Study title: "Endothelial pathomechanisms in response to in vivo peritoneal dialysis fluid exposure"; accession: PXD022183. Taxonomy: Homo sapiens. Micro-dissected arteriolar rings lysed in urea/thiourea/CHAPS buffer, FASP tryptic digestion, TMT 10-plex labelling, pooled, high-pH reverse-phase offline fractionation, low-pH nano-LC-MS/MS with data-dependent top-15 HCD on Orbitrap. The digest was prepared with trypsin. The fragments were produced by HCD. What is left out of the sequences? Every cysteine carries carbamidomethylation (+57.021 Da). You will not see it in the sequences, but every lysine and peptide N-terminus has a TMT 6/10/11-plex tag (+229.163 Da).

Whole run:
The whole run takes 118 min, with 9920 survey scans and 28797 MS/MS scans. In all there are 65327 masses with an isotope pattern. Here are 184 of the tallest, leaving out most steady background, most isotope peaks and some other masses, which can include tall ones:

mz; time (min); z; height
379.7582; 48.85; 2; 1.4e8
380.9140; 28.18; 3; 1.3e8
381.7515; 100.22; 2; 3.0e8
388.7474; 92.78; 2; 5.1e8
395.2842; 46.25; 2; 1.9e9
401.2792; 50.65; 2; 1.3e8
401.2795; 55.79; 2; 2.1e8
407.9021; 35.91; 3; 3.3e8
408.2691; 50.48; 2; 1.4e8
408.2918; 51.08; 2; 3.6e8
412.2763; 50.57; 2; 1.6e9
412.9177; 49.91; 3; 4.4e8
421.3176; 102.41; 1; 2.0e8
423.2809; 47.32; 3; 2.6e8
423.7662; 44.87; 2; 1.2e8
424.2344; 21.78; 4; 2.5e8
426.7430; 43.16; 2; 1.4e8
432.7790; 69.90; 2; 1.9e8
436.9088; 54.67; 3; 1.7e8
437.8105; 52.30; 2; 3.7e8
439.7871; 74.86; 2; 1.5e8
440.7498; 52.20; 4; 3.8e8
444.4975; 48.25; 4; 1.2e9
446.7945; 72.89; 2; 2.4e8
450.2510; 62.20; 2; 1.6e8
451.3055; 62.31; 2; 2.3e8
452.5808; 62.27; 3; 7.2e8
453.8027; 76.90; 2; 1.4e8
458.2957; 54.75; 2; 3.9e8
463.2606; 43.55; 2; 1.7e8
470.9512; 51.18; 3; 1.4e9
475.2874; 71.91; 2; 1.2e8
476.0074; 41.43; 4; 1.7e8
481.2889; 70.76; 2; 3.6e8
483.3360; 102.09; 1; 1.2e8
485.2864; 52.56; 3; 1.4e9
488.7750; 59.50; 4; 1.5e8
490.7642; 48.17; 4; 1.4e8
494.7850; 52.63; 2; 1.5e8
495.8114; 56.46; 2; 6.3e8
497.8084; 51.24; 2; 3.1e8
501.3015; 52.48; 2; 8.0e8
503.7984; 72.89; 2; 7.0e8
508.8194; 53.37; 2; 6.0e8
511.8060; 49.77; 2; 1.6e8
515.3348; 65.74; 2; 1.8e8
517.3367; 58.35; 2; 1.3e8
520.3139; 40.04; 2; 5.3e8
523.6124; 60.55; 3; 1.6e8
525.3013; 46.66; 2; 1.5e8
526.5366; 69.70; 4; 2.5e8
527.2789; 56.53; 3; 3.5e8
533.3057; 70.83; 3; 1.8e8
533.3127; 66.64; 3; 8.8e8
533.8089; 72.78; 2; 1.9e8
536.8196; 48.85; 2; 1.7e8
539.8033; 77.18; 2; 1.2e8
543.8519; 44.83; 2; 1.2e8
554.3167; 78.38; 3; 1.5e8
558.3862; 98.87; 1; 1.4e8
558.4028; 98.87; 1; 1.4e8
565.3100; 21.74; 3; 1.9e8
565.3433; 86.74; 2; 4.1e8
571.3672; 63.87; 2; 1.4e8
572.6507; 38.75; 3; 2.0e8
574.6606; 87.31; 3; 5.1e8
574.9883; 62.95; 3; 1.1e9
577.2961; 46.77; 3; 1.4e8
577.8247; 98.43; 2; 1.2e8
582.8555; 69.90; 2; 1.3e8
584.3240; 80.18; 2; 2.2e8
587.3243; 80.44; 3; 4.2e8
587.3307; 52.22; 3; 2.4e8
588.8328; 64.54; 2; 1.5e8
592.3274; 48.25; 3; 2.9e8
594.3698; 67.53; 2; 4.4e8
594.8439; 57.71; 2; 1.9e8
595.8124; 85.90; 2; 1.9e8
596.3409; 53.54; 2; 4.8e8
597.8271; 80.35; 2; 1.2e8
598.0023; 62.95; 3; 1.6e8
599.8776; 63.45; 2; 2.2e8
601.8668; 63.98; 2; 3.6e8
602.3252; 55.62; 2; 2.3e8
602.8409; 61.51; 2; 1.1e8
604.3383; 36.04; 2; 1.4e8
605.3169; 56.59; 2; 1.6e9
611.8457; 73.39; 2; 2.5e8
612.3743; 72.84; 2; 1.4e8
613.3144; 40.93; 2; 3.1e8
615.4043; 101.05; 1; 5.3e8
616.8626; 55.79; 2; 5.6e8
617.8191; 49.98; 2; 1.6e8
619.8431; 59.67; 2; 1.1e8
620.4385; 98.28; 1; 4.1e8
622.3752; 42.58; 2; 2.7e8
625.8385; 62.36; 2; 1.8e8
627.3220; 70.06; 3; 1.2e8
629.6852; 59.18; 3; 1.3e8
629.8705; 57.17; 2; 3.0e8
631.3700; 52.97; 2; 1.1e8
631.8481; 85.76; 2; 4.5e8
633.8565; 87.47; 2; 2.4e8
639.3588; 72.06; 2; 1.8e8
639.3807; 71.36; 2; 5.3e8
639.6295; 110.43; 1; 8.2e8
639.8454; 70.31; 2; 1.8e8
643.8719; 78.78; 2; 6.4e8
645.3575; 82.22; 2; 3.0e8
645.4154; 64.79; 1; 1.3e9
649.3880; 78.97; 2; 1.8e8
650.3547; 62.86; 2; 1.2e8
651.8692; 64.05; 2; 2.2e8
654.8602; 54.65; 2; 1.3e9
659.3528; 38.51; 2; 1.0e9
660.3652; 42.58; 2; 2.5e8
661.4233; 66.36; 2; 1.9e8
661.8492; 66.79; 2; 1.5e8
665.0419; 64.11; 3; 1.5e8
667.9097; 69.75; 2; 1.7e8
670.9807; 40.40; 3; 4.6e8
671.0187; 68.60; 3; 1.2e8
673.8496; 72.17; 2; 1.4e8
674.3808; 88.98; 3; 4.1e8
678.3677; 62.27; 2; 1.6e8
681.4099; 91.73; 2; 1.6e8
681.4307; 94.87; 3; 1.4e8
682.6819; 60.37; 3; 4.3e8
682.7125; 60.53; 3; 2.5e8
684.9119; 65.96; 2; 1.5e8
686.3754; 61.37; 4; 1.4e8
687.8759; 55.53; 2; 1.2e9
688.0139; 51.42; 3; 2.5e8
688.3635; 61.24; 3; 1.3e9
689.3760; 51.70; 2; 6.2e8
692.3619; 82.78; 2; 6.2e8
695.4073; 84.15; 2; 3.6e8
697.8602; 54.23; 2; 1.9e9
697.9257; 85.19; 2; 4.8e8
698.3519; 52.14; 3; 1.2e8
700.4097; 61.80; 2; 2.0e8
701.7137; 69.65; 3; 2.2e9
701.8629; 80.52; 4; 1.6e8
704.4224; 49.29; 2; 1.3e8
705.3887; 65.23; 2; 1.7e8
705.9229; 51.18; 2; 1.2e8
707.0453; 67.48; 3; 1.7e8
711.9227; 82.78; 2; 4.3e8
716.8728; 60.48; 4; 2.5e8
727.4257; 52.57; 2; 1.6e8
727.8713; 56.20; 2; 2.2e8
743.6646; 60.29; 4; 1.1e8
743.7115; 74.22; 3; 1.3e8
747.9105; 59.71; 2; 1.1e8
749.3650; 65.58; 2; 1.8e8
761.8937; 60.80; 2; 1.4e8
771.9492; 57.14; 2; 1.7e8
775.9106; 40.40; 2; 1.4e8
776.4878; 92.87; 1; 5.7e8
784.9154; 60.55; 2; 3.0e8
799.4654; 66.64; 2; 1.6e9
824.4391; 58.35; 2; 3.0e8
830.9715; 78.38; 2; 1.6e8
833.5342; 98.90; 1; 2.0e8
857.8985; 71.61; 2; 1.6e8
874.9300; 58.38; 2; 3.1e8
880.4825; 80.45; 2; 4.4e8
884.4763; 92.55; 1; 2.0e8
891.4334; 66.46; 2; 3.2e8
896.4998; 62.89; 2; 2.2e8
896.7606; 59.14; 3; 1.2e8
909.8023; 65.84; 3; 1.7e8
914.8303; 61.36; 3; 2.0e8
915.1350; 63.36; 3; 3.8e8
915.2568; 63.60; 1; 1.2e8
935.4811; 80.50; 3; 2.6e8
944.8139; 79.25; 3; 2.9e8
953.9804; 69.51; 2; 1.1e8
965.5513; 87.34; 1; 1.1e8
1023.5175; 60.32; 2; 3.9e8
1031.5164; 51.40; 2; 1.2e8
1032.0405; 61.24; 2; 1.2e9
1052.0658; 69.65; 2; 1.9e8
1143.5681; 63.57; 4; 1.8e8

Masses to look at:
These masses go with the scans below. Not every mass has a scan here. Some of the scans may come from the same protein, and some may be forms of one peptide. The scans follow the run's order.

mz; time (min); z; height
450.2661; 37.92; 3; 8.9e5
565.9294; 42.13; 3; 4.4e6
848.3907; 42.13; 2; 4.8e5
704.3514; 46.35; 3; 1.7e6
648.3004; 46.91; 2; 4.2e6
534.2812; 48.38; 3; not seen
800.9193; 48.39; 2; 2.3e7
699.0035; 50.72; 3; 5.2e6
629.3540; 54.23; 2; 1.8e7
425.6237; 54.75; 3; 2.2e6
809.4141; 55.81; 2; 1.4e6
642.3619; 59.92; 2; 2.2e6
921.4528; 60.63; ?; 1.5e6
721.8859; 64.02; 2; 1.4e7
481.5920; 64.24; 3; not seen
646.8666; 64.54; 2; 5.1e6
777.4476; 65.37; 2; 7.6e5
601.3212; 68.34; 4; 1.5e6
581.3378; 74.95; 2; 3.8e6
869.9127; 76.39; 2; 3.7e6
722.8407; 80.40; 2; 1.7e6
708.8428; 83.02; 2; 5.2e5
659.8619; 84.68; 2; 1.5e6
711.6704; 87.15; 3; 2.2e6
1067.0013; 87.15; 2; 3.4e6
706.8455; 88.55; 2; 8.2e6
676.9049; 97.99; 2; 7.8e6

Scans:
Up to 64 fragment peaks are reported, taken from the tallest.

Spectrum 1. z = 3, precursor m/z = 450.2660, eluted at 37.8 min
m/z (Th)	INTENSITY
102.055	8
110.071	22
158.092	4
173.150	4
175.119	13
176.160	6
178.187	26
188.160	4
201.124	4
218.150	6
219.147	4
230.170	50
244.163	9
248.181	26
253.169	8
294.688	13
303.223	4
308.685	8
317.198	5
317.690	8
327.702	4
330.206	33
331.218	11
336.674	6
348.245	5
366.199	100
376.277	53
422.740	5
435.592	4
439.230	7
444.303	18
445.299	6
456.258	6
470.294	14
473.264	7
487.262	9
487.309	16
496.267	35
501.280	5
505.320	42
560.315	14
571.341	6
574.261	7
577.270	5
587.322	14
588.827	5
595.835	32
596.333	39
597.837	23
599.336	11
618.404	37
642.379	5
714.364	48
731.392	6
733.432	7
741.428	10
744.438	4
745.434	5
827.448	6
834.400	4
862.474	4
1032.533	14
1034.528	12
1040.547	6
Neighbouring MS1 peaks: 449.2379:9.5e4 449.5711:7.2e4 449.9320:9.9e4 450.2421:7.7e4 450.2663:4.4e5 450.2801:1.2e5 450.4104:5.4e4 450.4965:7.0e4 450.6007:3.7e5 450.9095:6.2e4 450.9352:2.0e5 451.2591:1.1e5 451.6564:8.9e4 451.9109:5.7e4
Best candidate: TREDLEK
Confidence: secure
Source protein: C-terminal-binding protein 1 (CTBP1, Q13363) (or a close relative)
Peaks accounted for: {"y1": 376.28, "y2": 505.32, "y3": 618.40, "y4": 733.43, "y5": 862.47, "b1": 331.22, "b2^2": 244.16, "b3^2": 308.69, "b4": 731.39, "b4^2": 366.20, "b5^2": 422.74, "b6^2": 487.26, "y2-H2O": 487.31, "y6-NH3^2": 501.28, "b2-NH3": 470.29, "b3-NH3": 599.34, "b4-NH3": 714.36, "b5-NH3": 827.45, "a1": 303.22, "imm. E": 102.06, "intact tag": 230.17}

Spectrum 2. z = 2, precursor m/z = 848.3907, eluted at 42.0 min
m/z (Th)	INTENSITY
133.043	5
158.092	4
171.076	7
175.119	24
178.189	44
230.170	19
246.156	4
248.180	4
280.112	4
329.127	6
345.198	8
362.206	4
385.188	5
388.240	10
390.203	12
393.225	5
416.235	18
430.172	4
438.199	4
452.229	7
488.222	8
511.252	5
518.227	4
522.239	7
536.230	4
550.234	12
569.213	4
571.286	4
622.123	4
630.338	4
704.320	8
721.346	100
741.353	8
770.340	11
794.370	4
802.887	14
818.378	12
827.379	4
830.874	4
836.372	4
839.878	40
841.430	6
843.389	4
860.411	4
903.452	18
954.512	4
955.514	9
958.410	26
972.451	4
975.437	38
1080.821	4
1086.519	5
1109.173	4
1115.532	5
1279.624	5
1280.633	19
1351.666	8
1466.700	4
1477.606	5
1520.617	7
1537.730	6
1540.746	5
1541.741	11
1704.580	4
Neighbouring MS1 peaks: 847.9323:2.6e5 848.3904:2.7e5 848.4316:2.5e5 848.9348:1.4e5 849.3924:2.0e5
Best candidate: CCPGRDPACFAR
Confidence: secure
Source protein: Somatomedin-B and thrombospondin type-1 domain-containing protein (SBSPON, Q8IVN8)
Peaks accounted for: {"y1": 175.12, "y2": 246.16, "y3": 393.23, "y6": 721.35, "y7": 836.37, "b1": 390.20, "b2": 550.23, "b5": 860.41, "b6": 975.44, "b6^2": 488.22, "y1-NH3": 158.09, "y4-NH3": 536.23, "y6-NH3": 704.32, "b5-NH3": 843.39, "b6-NH3": 958.41, "a1": 362.21, "a2": 522.24, "parent-NH3^2": 839.88, "int PAC": 329.13, "imm. C(cam)": 133.04, "intact tag": 230.17}

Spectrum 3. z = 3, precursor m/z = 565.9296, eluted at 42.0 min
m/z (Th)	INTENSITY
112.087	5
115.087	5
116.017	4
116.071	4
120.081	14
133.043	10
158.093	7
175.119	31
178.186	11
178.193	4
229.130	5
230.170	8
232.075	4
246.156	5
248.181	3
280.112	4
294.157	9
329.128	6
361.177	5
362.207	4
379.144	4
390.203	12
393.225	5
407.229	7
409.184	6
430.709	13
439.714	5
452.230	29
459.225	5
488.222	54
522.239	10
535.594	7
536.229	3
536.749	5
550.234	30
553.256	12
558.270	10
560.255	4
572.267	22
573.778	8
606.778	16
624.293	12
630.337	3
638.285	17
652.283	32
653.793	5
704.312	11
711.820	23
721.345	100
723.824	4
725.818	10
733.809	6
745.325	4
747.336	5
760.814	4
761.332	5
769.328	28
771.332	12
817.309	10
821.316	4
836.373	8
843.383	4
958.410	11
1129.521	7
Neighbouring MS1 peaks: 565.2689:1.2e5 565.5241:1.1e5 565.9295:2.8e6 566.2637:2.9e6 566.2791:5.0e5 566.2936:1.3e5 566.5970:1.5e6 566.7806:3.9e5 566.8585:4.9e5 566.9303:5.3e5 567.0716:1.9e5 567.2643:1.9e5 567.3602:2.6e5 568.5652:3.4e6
Same neutral mass as scan 2, at another charge and at about the same time. Recurring here: that scan's b1, b2, b6^2, y1, y2, y3, y6 and y7.
Best candidate: CCPGRDPACFAR
Confidence: secure
Source protein: Somatomedin-B and thrombospondin type-1 domain-containing protein (SBSPON, Q8IVN8)
Peaks accounted for: {"y1": 175.12, "y2": 246.16, "y3": 393.23, "y4": 553.26, "y5": 624.29, "y6": 721.35, "y6^2": 361.18, "y7": 836.37, "y10^2": 573.78, "y11^2": 653.79, "b1": 390.20, "b2": 550.23, "b4": 704.31, "b5^2": 430.71, "b6^2": 488.22, "b7^2": 536.75, "b8^2": 572.27, "b9^2": 652.28, "b10^2": 725.82, "b11^2": 761.33, "y1-NH3": 158.09, "y2-NH3": 229.13, "y4-NH3": 536.23, "y10-NH3": 1129.52, "b5-NH3": 843.38, "b6-NH3": 958.41, "a1": 362.21, "a2": 522.24, "parent-NH3^3": 560.26, "int AC": 232.08, "int PAC": 329.13, "int ACF": 379.14, "imm. R-NH3": 112.09, "imm. F": 120.08, "imm. C(cam)": 133.04, "intact tag": 230.17}

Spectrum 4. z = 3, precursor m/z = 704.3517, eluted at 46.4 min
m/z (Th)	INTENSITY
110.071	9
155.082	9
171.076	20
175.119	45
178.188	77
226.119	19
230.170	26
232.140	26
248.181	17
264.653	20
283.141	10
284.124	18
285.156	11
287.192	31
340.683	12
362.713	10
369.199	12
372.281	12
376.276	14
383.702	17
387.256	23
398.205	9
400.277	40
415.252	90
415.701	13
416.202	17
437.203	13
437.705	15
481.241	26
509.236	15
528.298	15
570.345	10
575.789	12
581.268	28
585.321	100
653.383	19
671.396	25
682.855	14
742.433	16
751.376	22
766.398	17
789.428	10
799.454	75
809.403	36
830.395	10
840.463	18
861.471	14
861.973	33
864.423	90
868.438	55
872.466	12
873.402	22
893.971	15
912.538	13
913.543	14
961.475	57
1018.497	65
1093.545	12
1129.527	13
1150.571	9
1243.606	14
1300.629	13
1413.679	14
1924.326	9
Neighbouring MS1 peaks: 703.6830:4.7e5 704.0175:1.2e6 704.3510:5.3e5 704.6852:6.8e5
Best candidate: GQP[Oxidation]GP[Oxidation]P[Oxidation]GPQGPP[Oxidation]GIGYEGR
Confidence: probable
Source protein: Collagen alpha-1(XVIII) chain (COL18A1, P39060)
Peaks accounted for: {"y1": 175.12, "y2": 232.14, "y5": 581.27, "y7": 751.38, "y8": 864.42, "y9": 961.48, "y9^2": 481.24, "y10": 1018.50, "y12": 1243.61, "y13": 1300.63, "y14": 1413.68, "b1": 287.19, "b2": 415.25, "b3": 528.30, "b4": 585.32, "b7": 868.44, "b9": 1093.55, "b10": 1150.57, "y11-NH3": 1129.53, "a2": 387.26, "int GP": 155.08, "int P[Oxidation]G": 171.08, "int PQ": 226.12, "int GPQ": 283.14, "int P[Oxidation]GP[Oxidation]": 284.12, "int P[Oxidation]P[Oxidation]GPQ": 509.24, "intact tag": 230.17}

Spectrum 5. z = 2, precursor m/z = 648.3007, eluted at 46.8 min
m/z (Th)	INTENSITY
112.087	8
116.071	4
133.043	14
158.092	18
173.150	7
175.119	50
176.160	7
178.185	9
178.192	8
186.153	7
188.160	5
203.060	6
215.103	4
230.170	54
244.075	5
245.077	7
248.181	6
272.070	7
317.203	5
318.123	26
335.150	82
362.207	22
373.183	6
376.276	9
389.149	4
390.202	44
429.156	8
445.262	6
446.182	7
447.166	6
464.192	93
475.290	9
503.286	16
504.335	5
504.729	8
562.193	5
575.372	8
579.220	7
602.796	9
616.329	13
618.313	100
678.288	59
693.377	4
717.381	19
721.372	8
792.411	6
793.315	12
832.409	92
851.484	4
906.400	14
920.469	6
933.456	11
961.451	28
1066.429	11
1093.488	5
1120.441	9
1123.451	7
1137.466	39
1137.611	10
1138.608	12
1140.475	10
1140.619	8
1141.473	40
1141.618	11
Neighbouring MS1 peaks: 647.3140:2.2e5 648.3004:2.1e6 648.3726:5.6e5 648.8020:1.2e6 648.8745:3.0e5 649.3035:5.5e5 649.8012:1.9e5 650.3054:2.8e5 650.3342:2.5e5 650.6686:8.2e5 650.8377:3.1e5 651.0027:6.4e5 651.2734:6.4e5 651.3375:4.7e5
Best candidate: CIDVDECR
Confidence: uncertain
Alternatives: CLDVDECR, uncertain
The sequence fits with Ile and with Leu.
Source protein: Latent-transforming growth factor beta-binding protein 4 (LTBP4, Q8N2S1)
Fragments explained for the first candidate: {"y1": 175.12, "y2": 335.15, "y3": 464.19, "y4": 579.22, "y5": 678.29, "y6": 793.32, "y7": 906.40, "b1": 390.20, "b2": 503.29, "b3": 618.31, "b4": 717.38, "b5": 832.41, "b6": 961.45, "y1-NH3": 158.09, "y2-NH3": 318.12, "y3-H2O": 446.18, "y3-NH3": 447.17, "y4-NH3": 562.19, "a1": 362.21, "a2": 475.29, "a6": 933.46, "int DV": 215.10, "int DE": 245.08, "imm. R-NH3": 112.09, "imm. C(cam)": 133.04, "intact tag": 230.17}

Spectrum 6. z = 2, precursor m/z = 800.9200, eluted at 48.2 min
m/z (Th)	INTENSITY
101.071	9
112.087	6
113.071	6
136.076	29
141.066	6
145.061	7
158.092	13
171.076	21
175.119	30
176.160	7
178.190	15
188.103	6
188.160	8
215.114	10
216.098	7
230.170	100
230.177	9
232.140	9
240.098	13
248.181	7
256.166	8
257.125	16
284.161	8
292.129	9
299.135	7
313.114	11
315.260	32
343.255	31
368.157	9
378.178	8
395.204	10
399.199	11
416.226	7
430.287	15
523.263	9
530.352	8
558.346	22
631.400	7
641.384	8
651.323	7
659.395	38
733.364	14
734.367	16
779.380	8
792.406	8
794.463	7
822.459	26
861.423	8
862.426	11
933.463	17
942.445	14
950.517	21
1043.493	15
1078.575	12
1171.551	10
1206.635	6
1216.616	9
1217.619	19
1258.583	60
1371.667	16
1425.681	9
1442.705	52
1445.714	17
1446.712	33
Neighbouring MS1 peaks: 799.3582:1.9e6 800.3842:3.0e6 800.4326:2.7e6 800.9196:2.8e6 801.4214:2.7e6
Best candidate: ISQTYQQQYGR
Confidence: secure
Source protein: Annexin A4 (ANXA4, P09525)
Peaks accounted for: {"y1": 175.12, "y2": 232.14, "y3": 395.20, "y4": 523.26, "y5": 651.32, "y6": 779.38, "y7": 942.45, "y8": 1043.49, "y9": 1171.55, "y10": 1258.58, "b1": 343.26, "b2": 430.29, "b3": 558.35, "b4": 659.40, "b5": 822.46, "b6": 950.52, "b7": 1078.58, "b8": 1206.64, "y1-NH3": 158.09, "y2-NH3": 215.11, "y3-NH3": 378.18, "b4-H2O": 641.38, "a1": 315.26, "a3": 530.35, "a4": 631.40, "a5": 794.46, "parent-NH3^2": 792.41, "int SQ-CO": 188.10, "int SQ": 216.10, "int QQ": 257.13, "int YQ": 292.13, "imm. Q": 101.07, "imm. R-NH3": 112.09, "imm. Y": 136.08, "intact tag": 230.17}

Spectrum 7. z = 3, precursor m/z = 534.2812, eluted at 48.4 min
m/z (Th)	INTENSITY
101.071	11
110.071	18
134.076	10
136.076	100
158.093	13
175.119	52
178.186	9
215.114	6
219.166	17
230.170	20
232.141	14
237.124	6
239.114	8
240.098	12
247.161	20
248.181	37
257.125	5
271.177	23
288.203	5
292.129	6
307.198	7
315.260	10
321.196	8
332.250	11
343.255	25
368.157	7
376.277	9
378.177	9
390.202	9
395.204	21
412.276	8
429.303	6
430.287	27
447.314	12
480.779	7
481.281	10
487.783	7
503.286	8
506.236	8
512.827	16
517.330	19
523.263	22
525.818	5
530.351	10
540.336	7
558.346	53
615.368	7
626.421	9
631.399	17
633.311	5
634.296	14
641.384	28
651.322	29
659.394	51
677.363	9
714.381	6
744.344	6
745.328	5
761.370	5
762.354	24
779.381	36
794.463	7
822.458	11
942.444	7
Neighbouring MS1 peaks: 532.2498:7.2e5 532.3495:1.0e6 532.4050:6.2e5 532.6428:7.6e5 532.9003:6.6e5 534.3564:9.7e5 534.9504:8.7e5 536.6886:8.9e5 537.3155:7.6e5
The same neutral mass as scan 6, at another charge and at about the same time. Shared peaks include that scan's b5, y1, y2, y3, y4, y5, y6 and y7.
Best candidate: ISQTYQQQYGR
Confidence: secure
Source protein: Annexin A4 (ANXA4, P09525)
Peaks accounted for: {"y1": 175.12, "y2": 232.14, "y3": 395.20, "y4": 523.26, "y5": 651.32, "y6": 779.38, "y7": 942.44, "b1": 343.26, "b2": 430.29, "b3": 558.35, "b4": 659.39, "b5": 822.46, "y1-NH3": 158.09, "y2-NH3": 215.11, "y3-NH3": 378.18, "y4-NH3": 506.24, "y5-NH3": 634.30, "y6-NH3": 762.35, "b2-H2O": 412.28, "b3-H2O": 540.34, "b4-H2O": 641.38, "a1": 315.26, "a3": 530.35, "a4": 631.40, "a5": 794.46, "int QQ": 257.13, "int YQ": 292.13, "imm. Q": 101.07, "imm. Y": 136.08, "intact tag": 230.17}

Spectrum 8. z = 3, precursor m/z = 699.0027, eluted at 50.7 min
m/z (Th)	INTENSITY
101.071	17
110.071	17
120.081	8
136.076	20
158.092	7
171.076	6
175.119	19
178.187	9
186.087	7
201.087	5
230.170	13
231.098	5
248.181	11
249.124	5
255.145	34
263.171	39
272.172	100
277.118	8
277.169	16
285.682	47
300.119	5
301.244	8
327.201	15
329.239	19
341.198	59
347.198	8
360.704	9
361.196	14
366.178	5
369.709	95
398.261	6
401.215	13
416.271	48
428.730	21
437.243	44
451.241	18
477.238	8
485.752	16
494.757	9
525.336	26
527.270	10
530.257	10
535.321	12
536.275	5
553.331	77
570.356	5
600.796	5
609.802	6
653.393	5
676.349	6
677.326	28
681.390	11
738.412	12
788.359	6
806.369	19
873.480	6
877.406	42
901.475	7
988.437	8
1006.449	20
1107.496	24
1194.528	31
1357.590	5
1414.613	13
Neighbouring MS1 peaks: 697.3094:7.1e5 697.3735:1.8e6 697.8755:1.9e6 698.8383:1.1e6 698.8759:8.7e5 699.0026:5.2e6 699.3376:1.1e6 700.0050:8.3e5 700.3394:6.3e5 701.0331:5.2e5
Best candidate: VSHQGYSTEAEFEEPR
Confidence: secure
Source protein: Alpha-2-macroglobulin receptor-associated protein (LRPAP1, P30533)
Peaks accounted for: {"y1": 175.12, "y2": 272.17, "y3": 401.22, "y4": 530.26, "y5": 677.33, "y6": 806.37, "y7": 877.41, "y8": 1006.45, "y9": 1107.50, "y10": 1194.53, "y11": 1357.59, "y12": 1414.61, "b1": 329.24, "b2": 416.27, "b3": 553.33, "b3^2": 277.17, "b4": 681.39, "b4^2": 341.20, "b5": 738.41, "b5^2": 369.71, "b6": 901.48, "b6^2": 451.24, "b7^2": 494.76, "b9^2": 609.80, "y1-NH3": 158.09, "y2-NH3": 255.15, "y6-H2O": 788.36, "y8-H2O": 988.44, "b2-H2O": 398.26, "b3-H2O": 535.32, "b5-H2O^2": 360.70, "b5-NH3^2": 361.20, "b7-H2O^2": 485.75, "b8-H2O^2": 536.28, "b9-H2O^2": 600.80, "a1": 301.24, "a3": 525.34, "a4": 653.39, "a6": 873.48, "int QG": 186.09, "int EA": 201.09, "int TE": 231.10, "int EF-CO": 249.12, "int EF": 277.12, "imm. Q": 101.07, "imm. H": 110.07, "imm. F": 120.08, "imm. Y": 136.08, "intact tag": 230.17}

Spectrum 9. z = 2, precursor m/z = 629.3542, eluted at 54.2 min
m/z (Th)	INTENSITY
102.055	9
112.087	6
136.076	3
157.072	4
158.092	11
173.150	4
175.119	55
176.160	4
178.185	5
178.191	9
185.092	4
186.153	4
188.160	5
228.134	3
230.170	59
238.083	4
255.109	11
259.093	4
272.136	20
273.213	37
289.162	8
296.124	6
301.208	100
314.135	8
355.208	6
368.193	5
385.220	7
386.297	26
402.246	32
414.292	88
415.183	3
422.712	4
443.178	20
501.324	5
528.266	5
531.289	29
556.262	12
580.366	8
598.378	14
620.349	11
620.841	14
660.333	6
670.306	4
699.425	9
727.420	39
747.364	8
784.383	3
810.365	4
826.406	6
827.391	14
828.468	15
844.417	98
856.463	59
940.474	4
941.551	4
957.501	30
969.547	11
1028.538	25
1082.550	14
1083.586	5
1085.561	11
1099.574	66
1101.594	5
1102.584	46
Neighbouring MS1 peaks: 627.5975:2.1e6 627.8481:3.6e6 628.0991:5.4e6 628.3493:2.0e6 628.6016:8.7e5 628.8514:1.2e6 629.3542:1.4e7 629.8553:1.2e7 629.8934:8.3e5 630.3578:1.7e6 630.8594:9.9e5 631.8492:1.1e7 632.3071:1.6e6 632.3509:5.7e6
Best candidate: ALPSEELNR
Confidence: secure
Source protein: Eukaryotic translation initiation factor 4 gamma 1 (EIF4G1, Q04637)
Peaks accounted for: {"y1": 175.12, "y2": 289.16, "y3": 402.25, "y4": 531.29, "y5": 660.33, "y6": 747.36, "y7": 844.42, "y7^2": 422.71, "y8": 957.50, "b1": 301.21, "b2": 414.29, "b4": 598.38, "b5": 727.42, "b6": 856.46, "b7": 969.55, "b8": 1083.59, "y1-NH3": 158.09, "y2-NH3": 272.14, "y3-NH3": 385.22, "y7-H2O": 826.41, "y7-NH3": 827.39, "y8-NH3": 940.47, "b4-H2O": 580.37, "a1": 273.21, "a2": 386.30, "a5": 699.43, "a6": 828.47, "a7": 941.55, "parent-H2O^2": 620.35, "parent-NH3^2": 620.84, "int PS": 185.09, "int LN": 228.13, "int EE": 259.09, "int PSE-H2O": 296.12, "int PSE": 314.14, "int PSEE": 443.18, "int PSEEL": 556.26, "int PSEELN": 670.31, "imm. E": 102.06, "imm. R-NH3": 112.09, "intact tag": 230.17}

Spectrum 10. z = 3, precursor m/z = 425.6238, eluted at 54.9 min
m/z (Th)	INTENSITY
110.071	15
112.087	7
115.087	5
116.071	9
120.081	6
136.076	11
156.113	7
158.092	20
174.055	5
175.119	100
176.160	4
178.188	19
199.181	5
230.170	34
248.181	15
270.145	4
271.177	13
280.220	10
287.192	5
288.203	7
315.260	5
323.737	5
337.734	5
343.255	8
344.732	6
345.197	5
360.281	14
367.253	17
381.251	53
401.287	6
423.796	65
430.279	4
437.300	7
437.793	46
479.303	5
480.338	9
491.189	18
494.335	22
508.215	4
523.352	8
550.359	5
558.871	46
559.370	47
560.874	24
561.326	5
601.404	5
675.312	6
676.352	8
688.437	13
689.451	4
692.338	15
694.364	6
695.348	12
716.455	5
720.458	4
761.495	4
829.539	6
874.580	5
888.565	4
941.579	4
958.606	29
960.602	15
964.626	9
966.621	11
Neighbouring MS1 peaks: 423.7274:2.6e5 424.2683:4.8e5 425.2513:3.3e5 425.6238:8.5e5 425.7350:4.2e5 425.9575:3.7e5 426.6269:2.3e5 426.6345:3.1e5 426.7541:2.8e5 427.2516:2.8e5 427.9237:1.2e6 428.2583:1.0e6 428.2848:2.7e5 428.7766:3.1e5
Best candidate: KSSIIIR
Confidence: uncertain
Alternatives: KSSLLLR, uncertain
The sequence fits with Ile and with Leu.
Source protein: Plasminogen (PLG, P00747) (or a close relative)
Fragments explained for the first candidate: {"y1": 175.12, "y2": 288.20, "y3": 401.29, "y5": 601.40, "y6": 688.44, "b2^2": 337.73, "b3": 761.50, "b3^2": 381.25, "b4": 874.58, "b4^2": 437.79, "b5^2": 494.34, "y1-NH3": 158.09, "y2-NH3": 271.18, "imm. R-NH3": 112.09, "intact tag": 230.17}

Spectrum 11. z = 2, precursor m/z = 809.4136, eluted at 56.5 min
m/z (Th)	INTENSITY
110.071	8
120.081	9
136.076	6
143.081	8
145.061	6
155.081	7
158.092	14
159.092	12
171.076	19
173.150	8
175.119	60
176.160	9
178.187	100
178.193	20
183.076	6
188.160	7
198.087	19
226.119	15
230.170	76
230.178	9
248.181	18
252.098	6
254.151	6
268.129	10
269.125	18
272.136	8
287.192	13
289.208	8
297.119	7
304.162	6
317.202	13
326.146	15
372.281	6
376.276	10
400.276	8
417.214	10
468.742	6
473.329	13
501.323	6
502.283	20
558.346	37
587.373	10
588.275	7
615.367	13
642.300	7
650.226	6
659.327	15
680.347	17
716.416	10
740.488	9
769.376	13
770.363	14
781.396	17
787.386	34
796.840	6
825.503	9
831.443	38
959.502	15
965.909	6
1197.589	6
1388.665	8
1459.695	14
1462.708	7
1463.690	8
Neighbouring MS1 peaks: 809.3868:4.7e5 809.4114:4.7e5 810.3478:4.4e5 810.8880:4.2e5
Best candidate: SANLTDQPSWNR
Confidence: secure
Source protein: Homeobox protein Meis1 (MEIS1, O00470)
Peaks accounted for: {"y1": 175.12, "y5": 659.33, "y6": 787.39, "b1": 317.20, "b3": 502.28, "b4": 615.37, "b5": 716.42, "b6": 831.44, "b7": 959.50, "y1-NH3": 158.09, "y2-NH3": 272.14, "y5-NH3": 642.30, "y6-H2O": 769.38, "y6-NH3": 770.36, "a1": 289.21, "a4": 587.37, "imm. W": 159.09, "intact tag": 230.17}

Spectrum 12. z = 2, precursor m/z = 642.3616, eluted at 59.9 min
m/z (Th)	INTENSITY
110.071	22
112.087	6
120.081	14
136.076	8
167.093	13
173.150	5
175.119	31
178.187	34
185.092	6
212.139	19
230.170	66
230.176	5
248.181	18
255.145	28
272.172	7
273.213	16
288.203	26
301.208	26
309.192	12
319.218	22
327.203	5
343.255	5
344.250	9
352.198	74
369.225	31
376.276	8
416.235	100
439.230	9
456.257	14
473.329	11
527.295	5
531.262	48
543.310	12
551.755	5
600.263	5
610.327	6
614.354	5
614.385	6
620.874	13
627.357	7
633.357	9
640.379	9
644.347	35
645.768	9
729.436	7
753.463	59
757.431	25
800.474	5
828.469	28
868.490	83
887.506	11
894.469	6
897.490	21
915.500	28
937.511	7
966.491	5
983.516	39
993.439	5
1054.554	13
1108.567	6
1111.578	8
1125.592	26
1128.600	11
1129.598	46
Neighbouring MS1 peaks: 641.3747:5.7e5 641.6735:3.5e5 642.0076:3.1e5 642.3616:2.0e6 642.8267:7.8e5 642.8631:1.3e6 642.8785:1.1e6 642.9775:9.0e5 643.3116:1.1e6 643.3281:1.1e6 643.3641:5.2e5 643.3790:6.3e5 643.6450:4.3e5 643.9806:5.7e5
Best candidate: ADDILASPPR
Confidence: secure
Source protein: Collagen alpha-1(XVIII) chain (COL18A1, P39060)
Peaks accounted for: {"y1": 175.12, "y2": 272.17, "y3": 369.23, "y4": 456.26, "y5": 527.30, "y6": 640.38, "y7": 753.46, "y8": 868.49, "y9": 983.52, "b1": 301.21, "b2": 416.24, "b3": 531.26, "b4": 644.35, "b5": 757.43, "b6": 828.47, "b7": 915.50, "y2-NH3": 255.15, "y3-NH3": 352.20, "y4-NH3": 439.23, "y9-NH3": 966.49, "b7-H2O": 897.49, "a1": 273.21, "a5": 729.44, "a6": 800.47, "a7": 887.51, "parent-H2O^2": 633.36, "int SP": 185.09, "imm. R-NH3": 112.09, "intact tag": 230.17}

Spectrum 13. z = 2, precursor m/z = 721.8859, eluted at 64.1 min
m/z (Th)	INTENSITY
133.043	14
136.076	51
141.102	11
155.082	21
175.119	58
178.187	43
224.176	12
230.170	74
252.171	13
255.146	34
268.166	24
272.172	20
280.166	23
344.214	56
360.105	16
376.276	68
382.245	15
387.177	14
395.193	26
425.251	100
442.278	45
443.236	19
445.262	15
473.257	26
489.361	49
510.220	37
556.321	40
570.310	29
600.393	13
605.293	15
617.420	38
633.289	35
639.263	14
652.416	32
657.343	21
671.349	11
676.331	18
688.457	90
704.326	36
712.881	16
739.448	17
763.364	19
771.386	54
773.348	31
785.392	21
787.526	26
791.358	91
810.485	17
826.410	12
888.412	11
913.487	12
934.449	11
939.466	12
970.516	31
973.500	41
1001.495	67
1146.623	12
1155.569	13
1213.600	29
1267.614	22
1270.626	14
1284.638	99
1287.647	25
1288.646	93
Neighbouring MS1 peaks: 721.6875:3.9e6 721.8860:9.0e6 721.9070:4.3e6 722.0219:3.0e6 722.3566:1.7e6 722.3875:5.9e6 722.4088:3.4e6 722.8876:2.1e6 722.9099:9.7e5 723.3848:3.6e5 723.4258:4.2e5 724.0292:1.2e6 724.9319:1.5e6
Best candidate: GGECASPLPGLR
Confidence: secure
Source protein: Latent-transforming growth factor beta-binding protein 4 (LTBP4, Q8N2S1)
Peaks accounted for: {"y1": 175.12, "y4": 442.28, "y6": 652.42, "y7": 739.45, "y8": 810.49, "y9": 970.52, "b2": 344.21, "b3": 473.26, "b4": 633.29, "b5": 704.33, "b6": 791.36, "b7": 888.41, "b8": 1001.50, "b10": 1155.57, "y4-NH3": 425.25, "b6-H2O": 773.35, "a3": 445.26, "a4": 605.29, "a5": 676.33, "a6": 763.36, "a8": 973.50, "parent-H2O^2": 712.88, "int LPG": 268.17, "imm. C(cam)": 133.04, "intact tag": 230.17}

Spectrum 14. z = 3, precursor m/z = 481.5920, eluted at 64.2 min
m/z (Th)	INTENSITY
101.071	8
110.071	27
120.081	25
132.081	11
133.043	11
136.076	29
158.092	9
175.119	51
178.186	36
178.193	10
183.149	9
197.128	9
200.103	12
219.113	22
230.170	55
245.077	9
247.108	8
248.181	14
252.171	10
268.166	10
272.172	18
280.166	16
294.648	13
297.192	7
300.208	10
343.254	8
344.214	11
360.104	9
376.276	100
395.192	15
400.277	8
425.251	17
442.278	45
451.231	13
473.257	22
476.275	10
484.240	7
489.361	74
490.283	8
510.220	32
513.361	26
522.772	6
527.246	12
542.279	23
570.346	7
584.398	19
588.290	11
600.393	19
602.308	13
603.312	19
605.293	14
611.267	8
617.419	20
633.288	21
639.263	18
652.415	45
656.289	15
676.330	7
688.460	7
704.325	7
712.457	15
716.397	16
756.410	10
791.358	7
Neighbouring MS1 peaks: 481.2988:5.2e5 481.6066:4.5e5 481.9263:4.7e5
The same neutral mass as scan 13, at another charge and at about the same time. Shared peaks include scan 13's b2, b3, b4, b5, b6, y1, y4 and y6.
Best candidate: GGECASPLPGLR
Confidence: secure
Source protein: Latent-transforming growth factor beta-binding protein 4 (LTBP4, Q8N2S1)
Peaks accounted for: {"y1": 175.12, "y4": 442.28, "y6": 652.42, "b2": 344.21, "b3": 473.26, "b4": 633.29, "b5": 704.33, "b6": 791.36, "y1-NH3": 158.09, "y4-NH3": 425.25, "a4": 605.29, "a5": 676.33, "imm. C(cam)": 133.04, "intact tag": 230.17}

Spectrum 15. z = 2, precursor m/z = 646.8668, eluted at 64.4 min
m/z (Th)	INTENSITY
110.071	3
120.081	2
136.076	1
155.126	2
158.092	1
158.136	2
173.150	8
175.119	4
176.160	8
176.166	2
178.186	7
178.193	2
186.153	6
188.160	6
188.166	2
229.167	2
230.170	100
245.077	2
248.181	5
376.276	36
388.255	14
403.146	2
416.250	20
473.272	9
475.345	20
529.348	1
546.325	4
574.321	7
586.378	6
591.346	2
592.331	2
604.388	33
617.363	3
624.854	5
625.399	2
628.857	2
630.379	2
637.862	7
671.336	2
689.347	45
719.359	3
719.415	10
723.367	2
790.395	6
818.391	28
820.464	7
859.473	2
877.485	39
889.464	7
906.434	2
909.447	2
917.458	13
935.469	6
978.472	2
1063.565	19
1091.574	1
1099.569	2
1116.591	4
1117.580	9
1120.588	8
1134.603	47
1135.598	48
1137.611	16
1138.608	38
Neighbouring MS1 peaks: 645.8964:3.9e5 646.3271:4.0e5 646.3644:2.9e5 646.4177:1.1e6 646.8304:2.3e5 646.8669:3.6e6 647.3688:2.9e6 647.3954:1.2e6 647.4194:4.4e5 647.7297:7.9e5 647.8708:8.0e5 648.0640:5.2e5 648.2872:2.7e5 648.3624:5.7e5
Best candidate: WGTDEVK
Confidence: secure
Source protein: Annexin A4 (ANXA4, P09525)
Peaks accounted for: {"y1": 376.28, "y2": 475.35, "y3": 604.39, "y4": 719.42, "y5": 820.46, "y6": 877.49, "b1": 416.25, "b2": 473.27, "b3": 574.32, "b4": 689.35, "b5": 818.39, "b6": 917.46, "y3-H2O": 586.38, "y6-H2O": 859.47, "b4-H2O": 671.34, "a1": 388.26, "a3": 546.33, "a5": 790.40, "a6": 889.46, "parent-H2O^2": 637.86, "int DE": 245.08, "int GTDE": 403.15, "intact tag": 230.17}

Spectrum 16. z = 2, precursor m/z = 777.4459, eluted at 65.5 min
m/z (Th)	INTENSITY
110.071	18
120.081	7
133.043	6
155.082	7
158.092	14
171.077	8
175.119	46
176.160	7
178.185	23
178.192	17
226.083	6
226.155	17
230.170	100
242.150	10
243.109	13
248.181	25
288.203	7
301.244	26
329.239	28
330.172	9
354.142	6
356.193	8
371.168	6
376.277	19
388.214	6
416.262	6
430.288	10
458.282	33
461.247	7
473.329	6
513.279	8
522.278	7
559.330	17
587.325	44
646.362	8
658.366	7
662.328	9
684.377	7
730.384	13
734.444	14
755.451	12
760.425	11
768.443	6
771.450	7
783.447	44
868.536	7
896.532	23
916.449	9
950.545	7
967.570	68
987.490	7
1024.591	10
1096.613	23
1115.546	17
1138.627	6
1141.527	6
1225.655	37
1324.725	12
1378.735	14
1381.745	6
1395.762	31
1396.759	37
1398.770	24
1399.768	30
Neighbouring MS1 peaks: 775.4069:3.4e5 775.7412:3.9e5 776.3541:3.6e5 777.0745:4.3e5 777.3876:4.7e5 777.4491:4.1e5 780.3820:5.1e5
Best candidate: VEEPVLQNQIR
Confidence: secure
Source protein: Arf-GAP with GTPase, ANK repeat and PH domain-containing protein 1 (AGAP1, Q9UPQ3)
Peaks accounted for: {"y1": 175.12, "y2": 288.20, "y3": 416.26, "y5": 658.37, "y6": 771.45, "y8": 967.57, "y9": 1096.61, "y10": 1225.66, "b1": 329.24, "b2": 458.28, "b3": 587.33, "b4": 684.38, "b5": 783.45, "b6": 896.53, "b7": 1024.59, "b8": 1138.63, "y1-NH3": 158.09, "y4-NH3": 513.28, "y8-NH3": 950.55, "a1": 301.24, "a2": 430.29, "a3": 559.33, "a5": 755.45, "a6": 868.54, "parent-H2O^2": 768.44, "int LQ": 242.15, "int QN": 243.11, "int LQN": 356.19, "int QNQ": 371.17, "intact tag": 230.17}

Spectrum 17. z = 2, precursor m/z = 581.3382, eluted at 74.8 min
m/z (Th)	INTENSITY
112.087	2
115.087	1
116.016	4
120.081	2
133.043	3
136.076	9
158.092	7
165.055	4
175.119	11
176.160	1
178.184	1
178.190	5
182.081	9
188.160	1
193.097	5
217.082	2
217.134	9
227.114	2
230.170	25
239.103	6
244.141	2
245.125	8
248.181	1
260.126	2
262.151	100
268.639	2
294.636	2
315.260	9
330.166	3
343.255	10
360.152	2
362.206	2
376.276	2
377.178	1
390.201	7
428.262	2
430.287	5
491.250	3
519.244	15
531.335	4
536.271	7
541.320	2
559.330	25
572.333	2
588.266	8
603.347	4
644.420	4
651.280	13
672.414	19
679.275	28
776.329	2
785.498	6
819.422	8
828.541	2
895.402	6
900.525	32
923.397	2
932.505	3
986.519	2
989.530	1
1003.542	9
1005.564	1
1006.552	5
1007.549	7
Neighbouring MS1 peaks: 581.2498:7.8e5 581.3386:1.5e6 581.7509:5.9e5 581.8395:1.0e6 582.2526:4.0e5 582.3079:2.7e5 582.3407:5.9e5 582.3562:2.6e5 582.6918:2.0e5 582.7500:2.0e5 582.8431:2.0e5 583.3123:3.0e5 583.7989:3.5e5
Best candidate: ISEIIDSR
Confidence: secure
Source protein: Phosphatidylinositol 3-kinase regulatory subunit alpha (PIK3R1, P27986)
Peaks accounted for: {"y1": 175.12, "y2": 262.15, "y3": 377.18, "y5": 603.35, "y7": 819.42, "b1": 343.26, "b2": 430.29, "b3": 559.33, "b4": 672.41, "b5": 785.50, "b6": 900.53, "y1-NH3": 158.09, "y2-H2O": 244.14, "y2-NH3": 245.13, "y3-NH3": 360.15, "b3-H2O": 541.32, "a1": 315.26, "a3": 531.34, "a4": 644.42, "parent-H2O^2": 572.33, "int SE": 217.08, "int SEI": 330.17, "imm. R-NH3": 112.09, "intact tag": 230.17}

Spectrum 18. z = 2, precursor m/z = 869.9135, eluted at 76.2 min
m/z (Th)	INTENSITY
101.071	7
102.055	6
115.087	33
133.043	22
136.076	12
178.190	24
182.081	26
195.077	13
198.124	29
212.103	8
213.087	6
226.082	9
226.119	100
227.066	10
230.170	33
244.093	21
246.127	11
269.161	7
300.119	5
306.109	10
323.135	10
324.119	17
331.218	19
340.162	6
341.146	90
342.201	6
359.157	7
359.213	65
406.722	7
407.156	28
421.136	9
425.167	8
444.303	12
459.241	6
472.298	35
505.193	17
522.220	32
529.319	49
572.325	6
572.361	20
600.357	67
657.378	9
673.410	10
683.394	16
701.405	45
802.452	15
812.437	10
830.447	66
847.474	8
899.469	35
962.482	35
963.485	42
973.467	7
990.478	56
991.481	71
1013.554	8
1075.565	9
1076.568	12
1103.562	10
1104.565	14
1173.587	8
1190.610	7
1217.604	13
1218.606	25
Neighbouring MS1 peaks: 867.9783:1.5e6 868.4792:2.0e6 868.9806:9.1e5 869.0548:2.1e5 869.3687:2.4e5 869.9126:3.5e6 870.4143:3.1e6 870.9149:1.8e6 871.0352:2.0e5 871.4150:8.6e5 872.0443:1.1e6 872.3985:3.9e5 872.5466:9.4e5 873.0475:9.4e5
Best candidate: ELGATECINPQDY
Confidence: secure
Source protein: All-trans-retinol dehydrogenase [NAD(+)] ADH1B (ADH1B, P00325) (or a close relative)
Peaks accounted for: {"y1": 182.08, "y3": 425.17, "y4": 522.22, "b1": 359.21, "b2": 472.30, "b3": 529.32, "b4": 600.36, "b5": 701.41, "b6": 830.45, "b7": 990.48, "b8": 1103.56, "b9": 1217.60, "y3-H2O": 407.16, "y4-NH3": 505.19, "b5-H2O": 683.39, "b6-H2O": 812.44, "a1": 331.22, "a2": 444.30, "a4": 572.36, "a5": 673.41, "a6": 802.45, "a7": 962.48, "a8": 1075.57, "int PQ-CO": 198.12, "int NP": 212.10, "int PQ": 226.12, "int QD": 244.09, "int NPQ": 340.16, "int PQD": 341.15, "int GATE": 359.16, "imm. Q": 101.07, "imm. E": 102.06, "imm. C(cam)": 133.04, "imm. Y": 136.08, "intact tag": 230.17, "a7 iso1": 963.49, "a8 iso1": 1076.57, "b8 iso1": 1104.57}

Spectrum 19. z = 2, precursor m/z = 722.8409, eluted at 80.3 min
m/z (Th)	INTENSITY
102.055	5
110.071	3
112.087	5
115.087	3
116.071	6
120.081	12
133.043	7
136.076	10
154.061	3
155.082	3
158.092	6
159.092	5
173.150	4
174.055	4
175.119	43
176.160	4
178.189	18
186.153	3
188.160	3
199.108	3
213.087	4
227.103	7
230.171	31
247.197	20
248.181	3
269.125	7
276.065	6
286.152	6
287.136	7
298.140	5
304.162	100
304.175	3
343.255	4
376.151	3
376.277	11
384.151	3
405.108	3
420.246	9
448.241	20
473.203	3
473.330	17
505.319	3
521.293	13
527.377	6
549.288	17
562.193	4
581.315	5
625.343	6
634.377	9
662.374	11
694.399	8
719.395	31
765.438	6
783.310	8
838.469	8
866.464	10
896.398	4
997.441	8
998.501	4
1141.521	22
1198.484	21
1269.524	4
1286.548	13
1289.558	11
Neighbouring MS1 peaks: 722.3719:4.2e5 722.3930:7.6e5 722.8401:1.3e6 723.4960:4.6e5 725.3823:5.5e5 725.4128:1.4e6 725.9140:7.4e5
Best candidate: W[Dioxidation]TLGFCDER
Confidence: probable
Source protein: 6-phosphogluconolactonase (PGLS, O95336)
Peaks accounted for: {"y1": 175.12, "y2": 304.16, "y6": 783.31, "y7": 896.40, "y8": 997.44, "b1": 448.24, "b2": 549.29, "b3": 662.37, "b4": 719.40, "b5": 866.46, "b7": 1141.52, "y1-NH3": 158.09, "y2-H2O": 286.15, "y2-NH3": 287.14, "y4-NH3": 562.19, "a1": 420.25, "a2": 521.29, "a3": 634.38, "a5": 838.47, "int CD": 276.07, "int CDE": 405.11, "imm. E": 102.06, "imm. R-NH3": 112.09, "imm. F": 120.08, "imm. C(cam)": 133.04, "imm. W": 159.09, "intact tag": 230.17}

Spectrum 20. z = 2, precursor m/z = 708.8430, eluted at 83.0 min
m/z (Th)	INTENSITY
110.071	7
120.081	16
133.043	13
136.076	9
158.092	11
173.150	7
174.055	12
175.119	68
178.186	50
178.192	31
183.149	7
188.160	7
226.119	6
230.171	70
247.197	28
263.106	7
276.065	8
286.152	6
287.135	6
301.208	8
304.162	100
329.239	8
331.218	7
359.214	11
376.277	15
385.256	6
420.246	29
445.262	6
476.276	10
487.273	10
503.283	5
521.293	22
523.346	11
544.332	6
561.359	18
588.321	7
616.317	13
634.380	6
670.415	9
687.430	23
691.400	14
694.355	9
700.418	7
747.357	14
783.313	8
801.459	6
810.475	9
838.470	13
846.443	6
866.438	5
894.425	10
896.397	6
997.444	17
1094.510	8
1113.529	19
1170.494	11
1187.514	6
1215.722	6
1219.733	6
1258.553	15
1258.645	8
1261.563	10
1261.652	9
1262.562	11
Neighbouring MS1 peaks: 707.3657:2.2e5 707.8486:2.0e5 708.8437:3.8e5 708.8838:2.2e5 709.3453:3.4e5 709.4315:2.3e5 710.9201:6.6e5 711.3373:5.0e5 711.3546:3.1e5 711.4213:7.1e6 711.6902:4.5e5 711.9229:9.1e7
Relative to scan 19, the neutral mass is about 28.00 Da lighter. Shared peaks include that scan's y1, y2, y6, y7 and y8. Shifted by that mass: that scan's b1 to 420.25, b2 to 521.29, b3 to 634.38, b4 to 691.40, b5 to 838.47.
Best candidate: W[Trp->Kynurenin]TLGFCDER
Confidence: probable
Source protein: 6-phosphogluconolactonase (PGLS, O95336)
Peaks accounted for: {"y1": 175.12, "y2": 304.16, "y6": 783.31, "y7": 896.40, "y8": 997.44, "b1": 420.25, "b2": 521.29, "b3": 634.38, "b4": 691.40, "b5": 838.47, "b7": 1113.53, "y1-NH3": 158.09, "y2-H2O": 286.15, "y2-NH3": 287.14, "b2-H2O": 503.28, "a5": 810.48, "imm. F": 120.08, "imm. C(cam)": 133.04, "intact tag": 230.17}

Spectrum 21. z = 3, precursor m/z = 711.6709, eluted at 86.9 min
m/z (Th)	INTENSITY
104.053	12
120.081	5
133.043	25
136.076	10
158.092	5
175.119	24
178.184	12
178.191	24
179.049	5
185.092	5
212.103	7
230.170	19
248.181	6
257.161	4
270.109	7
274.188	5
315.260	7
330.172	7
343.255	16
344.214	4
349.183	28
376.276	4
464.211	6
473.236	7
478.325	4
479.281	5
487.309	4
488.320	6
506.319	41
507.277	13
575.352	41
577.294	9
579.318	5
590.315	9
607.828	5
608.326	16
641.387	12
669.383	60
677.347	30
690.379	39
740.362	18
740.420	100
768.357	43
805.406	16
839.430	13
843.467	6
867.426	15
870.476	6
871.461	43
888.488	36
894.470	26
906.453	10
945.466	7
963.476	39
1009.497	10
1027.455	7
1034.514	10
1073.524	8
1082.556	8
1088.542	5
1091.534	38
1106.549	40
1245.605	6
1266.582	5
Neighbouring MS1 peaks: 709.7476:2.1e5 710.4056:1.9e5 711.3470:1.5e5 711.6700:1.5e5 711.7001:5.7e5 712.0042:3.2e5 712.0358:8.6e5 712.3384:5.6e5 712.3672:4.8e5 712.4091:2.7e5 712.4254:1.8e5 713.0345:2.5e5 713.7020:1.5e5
Best candidate: GGYTCVCPDGFLLDSSR
Confidence: secure
Source protein: Latent-transforming growth factor beta-binding protein 4 (LTBP4, Q8N2S1)
Peaks accounted for: {"y1": 175.12, "y3": 349.18, "y4": 464.21, "y5": 577.29, "y6": 690.38, "y8": 894.47, "y9": 1009.50, "y10": 1106.55, "y11": 1266.58, "b2": 344.21, "b3": 507.28, "b4": 608.33, "b5": 768.36, "b6": 867.43, "b7": 1027.46, "y1-NH3": 158.09, "y10-H2O": 1088.54, "b4-H2O": 590.32, "a3": 479.28, "a5": 740.36, "a6": 839.43, "int PDG": 270.11, "imm. F": 120.08, "imm. C(cam)": 133.04, "imm. Y": 136.08, "intact tag": 230.17}

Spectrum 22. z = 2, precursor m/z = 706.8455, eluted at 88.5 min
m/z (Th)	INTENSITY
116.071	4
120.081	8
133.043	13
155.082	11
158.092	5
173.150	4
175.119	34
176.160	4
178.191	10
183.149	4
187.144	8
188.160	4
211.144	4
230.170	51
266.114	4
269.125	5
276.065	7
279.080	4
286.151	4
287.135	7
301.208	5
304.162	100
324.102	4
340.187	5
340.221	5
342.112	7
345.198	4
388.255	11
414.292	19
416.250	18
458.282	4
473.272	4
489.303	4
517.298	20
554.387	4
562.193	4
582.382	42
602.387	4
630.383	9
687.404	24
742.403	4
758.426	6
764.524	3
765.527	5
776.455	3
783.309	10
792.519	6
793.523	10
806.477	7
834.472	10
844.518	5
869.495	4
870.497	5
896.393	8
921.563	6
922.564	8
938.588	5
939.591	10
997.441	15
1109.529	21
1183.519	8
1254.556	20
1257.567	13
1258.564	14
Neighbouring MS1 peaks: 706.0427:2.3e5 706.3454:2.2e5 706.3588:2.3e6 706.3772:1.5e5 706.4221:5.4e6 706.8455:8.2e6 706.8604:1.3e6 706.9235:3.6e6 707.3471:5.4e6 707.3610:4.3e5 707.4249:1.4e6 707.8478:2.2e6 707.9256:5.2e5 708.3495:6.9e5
Compared with scan 20, this peptide measures about 3.99 Da lighter. Shared peaks include scan 20's y1, y2, y6, y7 and y8. Shifted by that mass: scan 20's b1 to 416.25, b2 to 517.30, b3 to 630.38, b4 to 687.40, b5 to 834.47.
Best candidate: WTLGFCDER
Confidence: secure
Source protein: 6-phosphogluconolactonase (PGLS, O95336)
Peaks accounted for: {"y1": 175.12, "y2": 304.16, "y6": 783.31, "y7": 896.39, "y8": 997.44, "b1": 416.25, "b2": 517.30, "b3": 630.38, "b4": 687.40, "b5": 834.47, "b7": 1109.53, "y1-NH3": 158.09, "y2-H2O": 286.15, "y2-NH3": 287.14, "y4-NH3": 562.19, "a1": 388.26, "a2": 489.30, "a3": 602.39, "a5": 806.48, "int CD": 276.07, "imm. F": 120.08, "imm. C(cam)": 133.04, "intact tag": 230.17}

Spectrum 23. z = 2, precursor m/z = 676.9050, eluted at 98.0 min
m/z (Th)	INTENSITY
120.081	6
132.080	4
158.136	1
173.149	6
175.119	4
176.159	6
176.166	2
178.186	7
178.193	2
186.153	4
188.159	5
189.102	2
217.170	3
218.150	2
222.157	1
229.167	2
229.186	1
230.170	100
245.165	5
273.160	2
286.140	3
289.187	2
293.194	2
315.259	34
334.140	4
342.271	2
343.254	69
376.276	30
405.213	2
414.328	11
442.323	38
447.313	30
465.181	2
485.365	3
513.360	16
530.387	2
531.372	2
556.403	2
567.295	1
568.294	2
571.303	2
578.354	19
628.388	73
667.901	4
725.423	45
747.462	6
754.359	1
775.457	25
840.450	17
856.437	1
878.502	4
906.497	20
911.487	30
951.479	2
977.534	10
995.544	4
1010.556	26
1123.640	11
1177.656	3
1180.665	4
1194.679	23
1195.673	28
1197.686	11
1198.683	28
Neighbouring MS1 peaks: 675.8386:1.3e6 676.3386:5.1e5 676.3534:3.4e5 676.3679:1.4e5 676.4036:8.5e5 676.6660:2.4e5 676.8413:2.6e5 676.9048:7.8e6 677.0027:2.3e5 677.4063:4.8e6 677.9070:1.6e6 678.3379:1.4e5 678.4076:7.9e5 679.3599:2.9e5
Best candidate: LVADFMAK
Confidence: secure
Source protein: All-trans-retinol dehydrogenase [NAD(+)] ADH1B (ADH1B, P00325) (or a close relative)
Peaks accounted for: {"y1": 376.28, "y2": 447.31, "y3": 578.35, "y4": 725.42, "y5": 840.45, "y6": 911.49, "y7": 1010.56, "b1": 343.25, "b2": 442.32, "b3": 513.36, "b4": 628.39, "b5": 775.46, "b6": 906.50, "b7": 977.53, "a1": 315.26, "a2": 414.33, "a3": 485.37, "a5": 747.46, "a6": 878.50, "parent-H2O^2": 667.90, "int VAD": 286.14, "int ADF": 334.14, "int ADFM": 465.18, "imm. F": 120.08, "intact tag": 230.17}

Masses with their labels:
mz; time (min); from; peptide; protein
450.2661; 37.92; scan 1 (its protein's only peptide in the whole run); TREDLEK; CTBP1 (or a close relative) (rests on one peptide)
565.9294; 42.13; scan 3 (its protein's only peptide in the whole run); CCPGRDPACFAR; SBSPON (rests on one peptide)
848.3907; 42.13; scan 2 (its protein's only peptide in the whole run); CCPGRDPACFAR; SBSPON (rests on one peptide)
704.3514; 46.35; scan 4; GQP[Oxidation]GP[Oxidation]P[Oxidation]GPQGPP[Oxidation]GIGYEGR; COL18A1
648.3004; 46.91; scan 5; CIDVDECR (I or L uncertain); LTBP4
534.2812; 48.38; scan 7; ISQTYQQQYGR; ANXA4
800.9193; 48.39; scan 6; ISQTYQQQYGR; ANXA4
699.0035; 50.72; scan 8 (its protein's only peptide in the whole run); VSHQGYSTEAEFEEPR; LRPAP1 (rests on one peptide)
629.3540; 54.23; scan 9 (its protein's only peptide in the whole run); ALPSEELNR; EIF4G1 (rests on one peptide)
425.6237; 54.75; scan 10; KSSIIIR (I or L uncertain); PLG (or a close relative)
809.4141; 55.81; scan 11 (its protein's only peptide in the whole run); SANLTDQPSWNR; MEIS1 (rests on one peptide)
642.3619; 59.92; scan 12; ADDILASPPR; COL18A1
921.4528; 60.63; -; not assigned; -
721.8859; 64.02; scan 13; GGECASPLPGLR; LTBP4
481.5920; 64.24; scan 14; GGECASPLPGLR; LTBP4
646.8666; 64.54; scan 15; WGTDEVK; ANXA4
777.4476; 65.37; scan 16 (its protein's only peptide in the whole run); VEEPVLQNQIR; AGAP1 (rests on one peptide)
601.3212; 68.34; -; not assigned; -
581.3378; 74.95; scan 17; ISEIIDSR; PIK3R1
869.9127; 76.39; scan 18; ELGATECINPQDY; ADH1B (or a close relative)
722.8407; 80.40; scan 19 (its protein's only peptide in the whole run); W[Dioxidation]TLGFCDER; PGLS (rests on one peptide)
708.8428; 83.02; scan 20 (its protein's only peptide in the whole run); W[Trp->Kynurenin]TLGFCDER; PGLS (rests on one peptide)
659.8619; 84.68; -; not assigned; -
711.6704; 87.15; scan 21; GGYTCVCPDGFLLDSSR; LTBP4
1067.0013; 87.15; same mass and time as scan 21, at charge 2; GGYTCVCPDGFLLDSSR; LTBP4
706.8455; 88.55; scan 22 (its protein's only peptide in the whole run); WTLGFCDER; PGLS (rests on one peptide)
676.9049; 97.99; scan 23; LVADFMAK; ADH1B (or a close relative)

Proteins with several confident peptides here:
- Scans 4 and 12: 2 peptides of Collagen alpha-1(XVIII) chain (COL18A1, P39060). These scans cover residues 1380-1398 and 1533-1542 of its 1754 residues.
- Scans 5, 13, 14 and 21: 3 peptides of Latent-transforming growth factor beta-binding protein 4 (LTBP4, Q8N2S1). These scans cover residues 295-306, 377-393 and 585-592 of its 1624 residues.
- Scans 6, 7 and 15: 2 peptides of Annexin A4 (ANXA4, P09525). These scans cover residues 124-134 and 186-192 of its 319 residues.
- Scans 18 and 23: 2 peptides of All-trans-retinol dehydrogenase [NAD(+)] ADH1B (ADH1B, P00325). These scans cover residues 235-247 and 332-339 of its 375 residues. Each could also come from a close relative.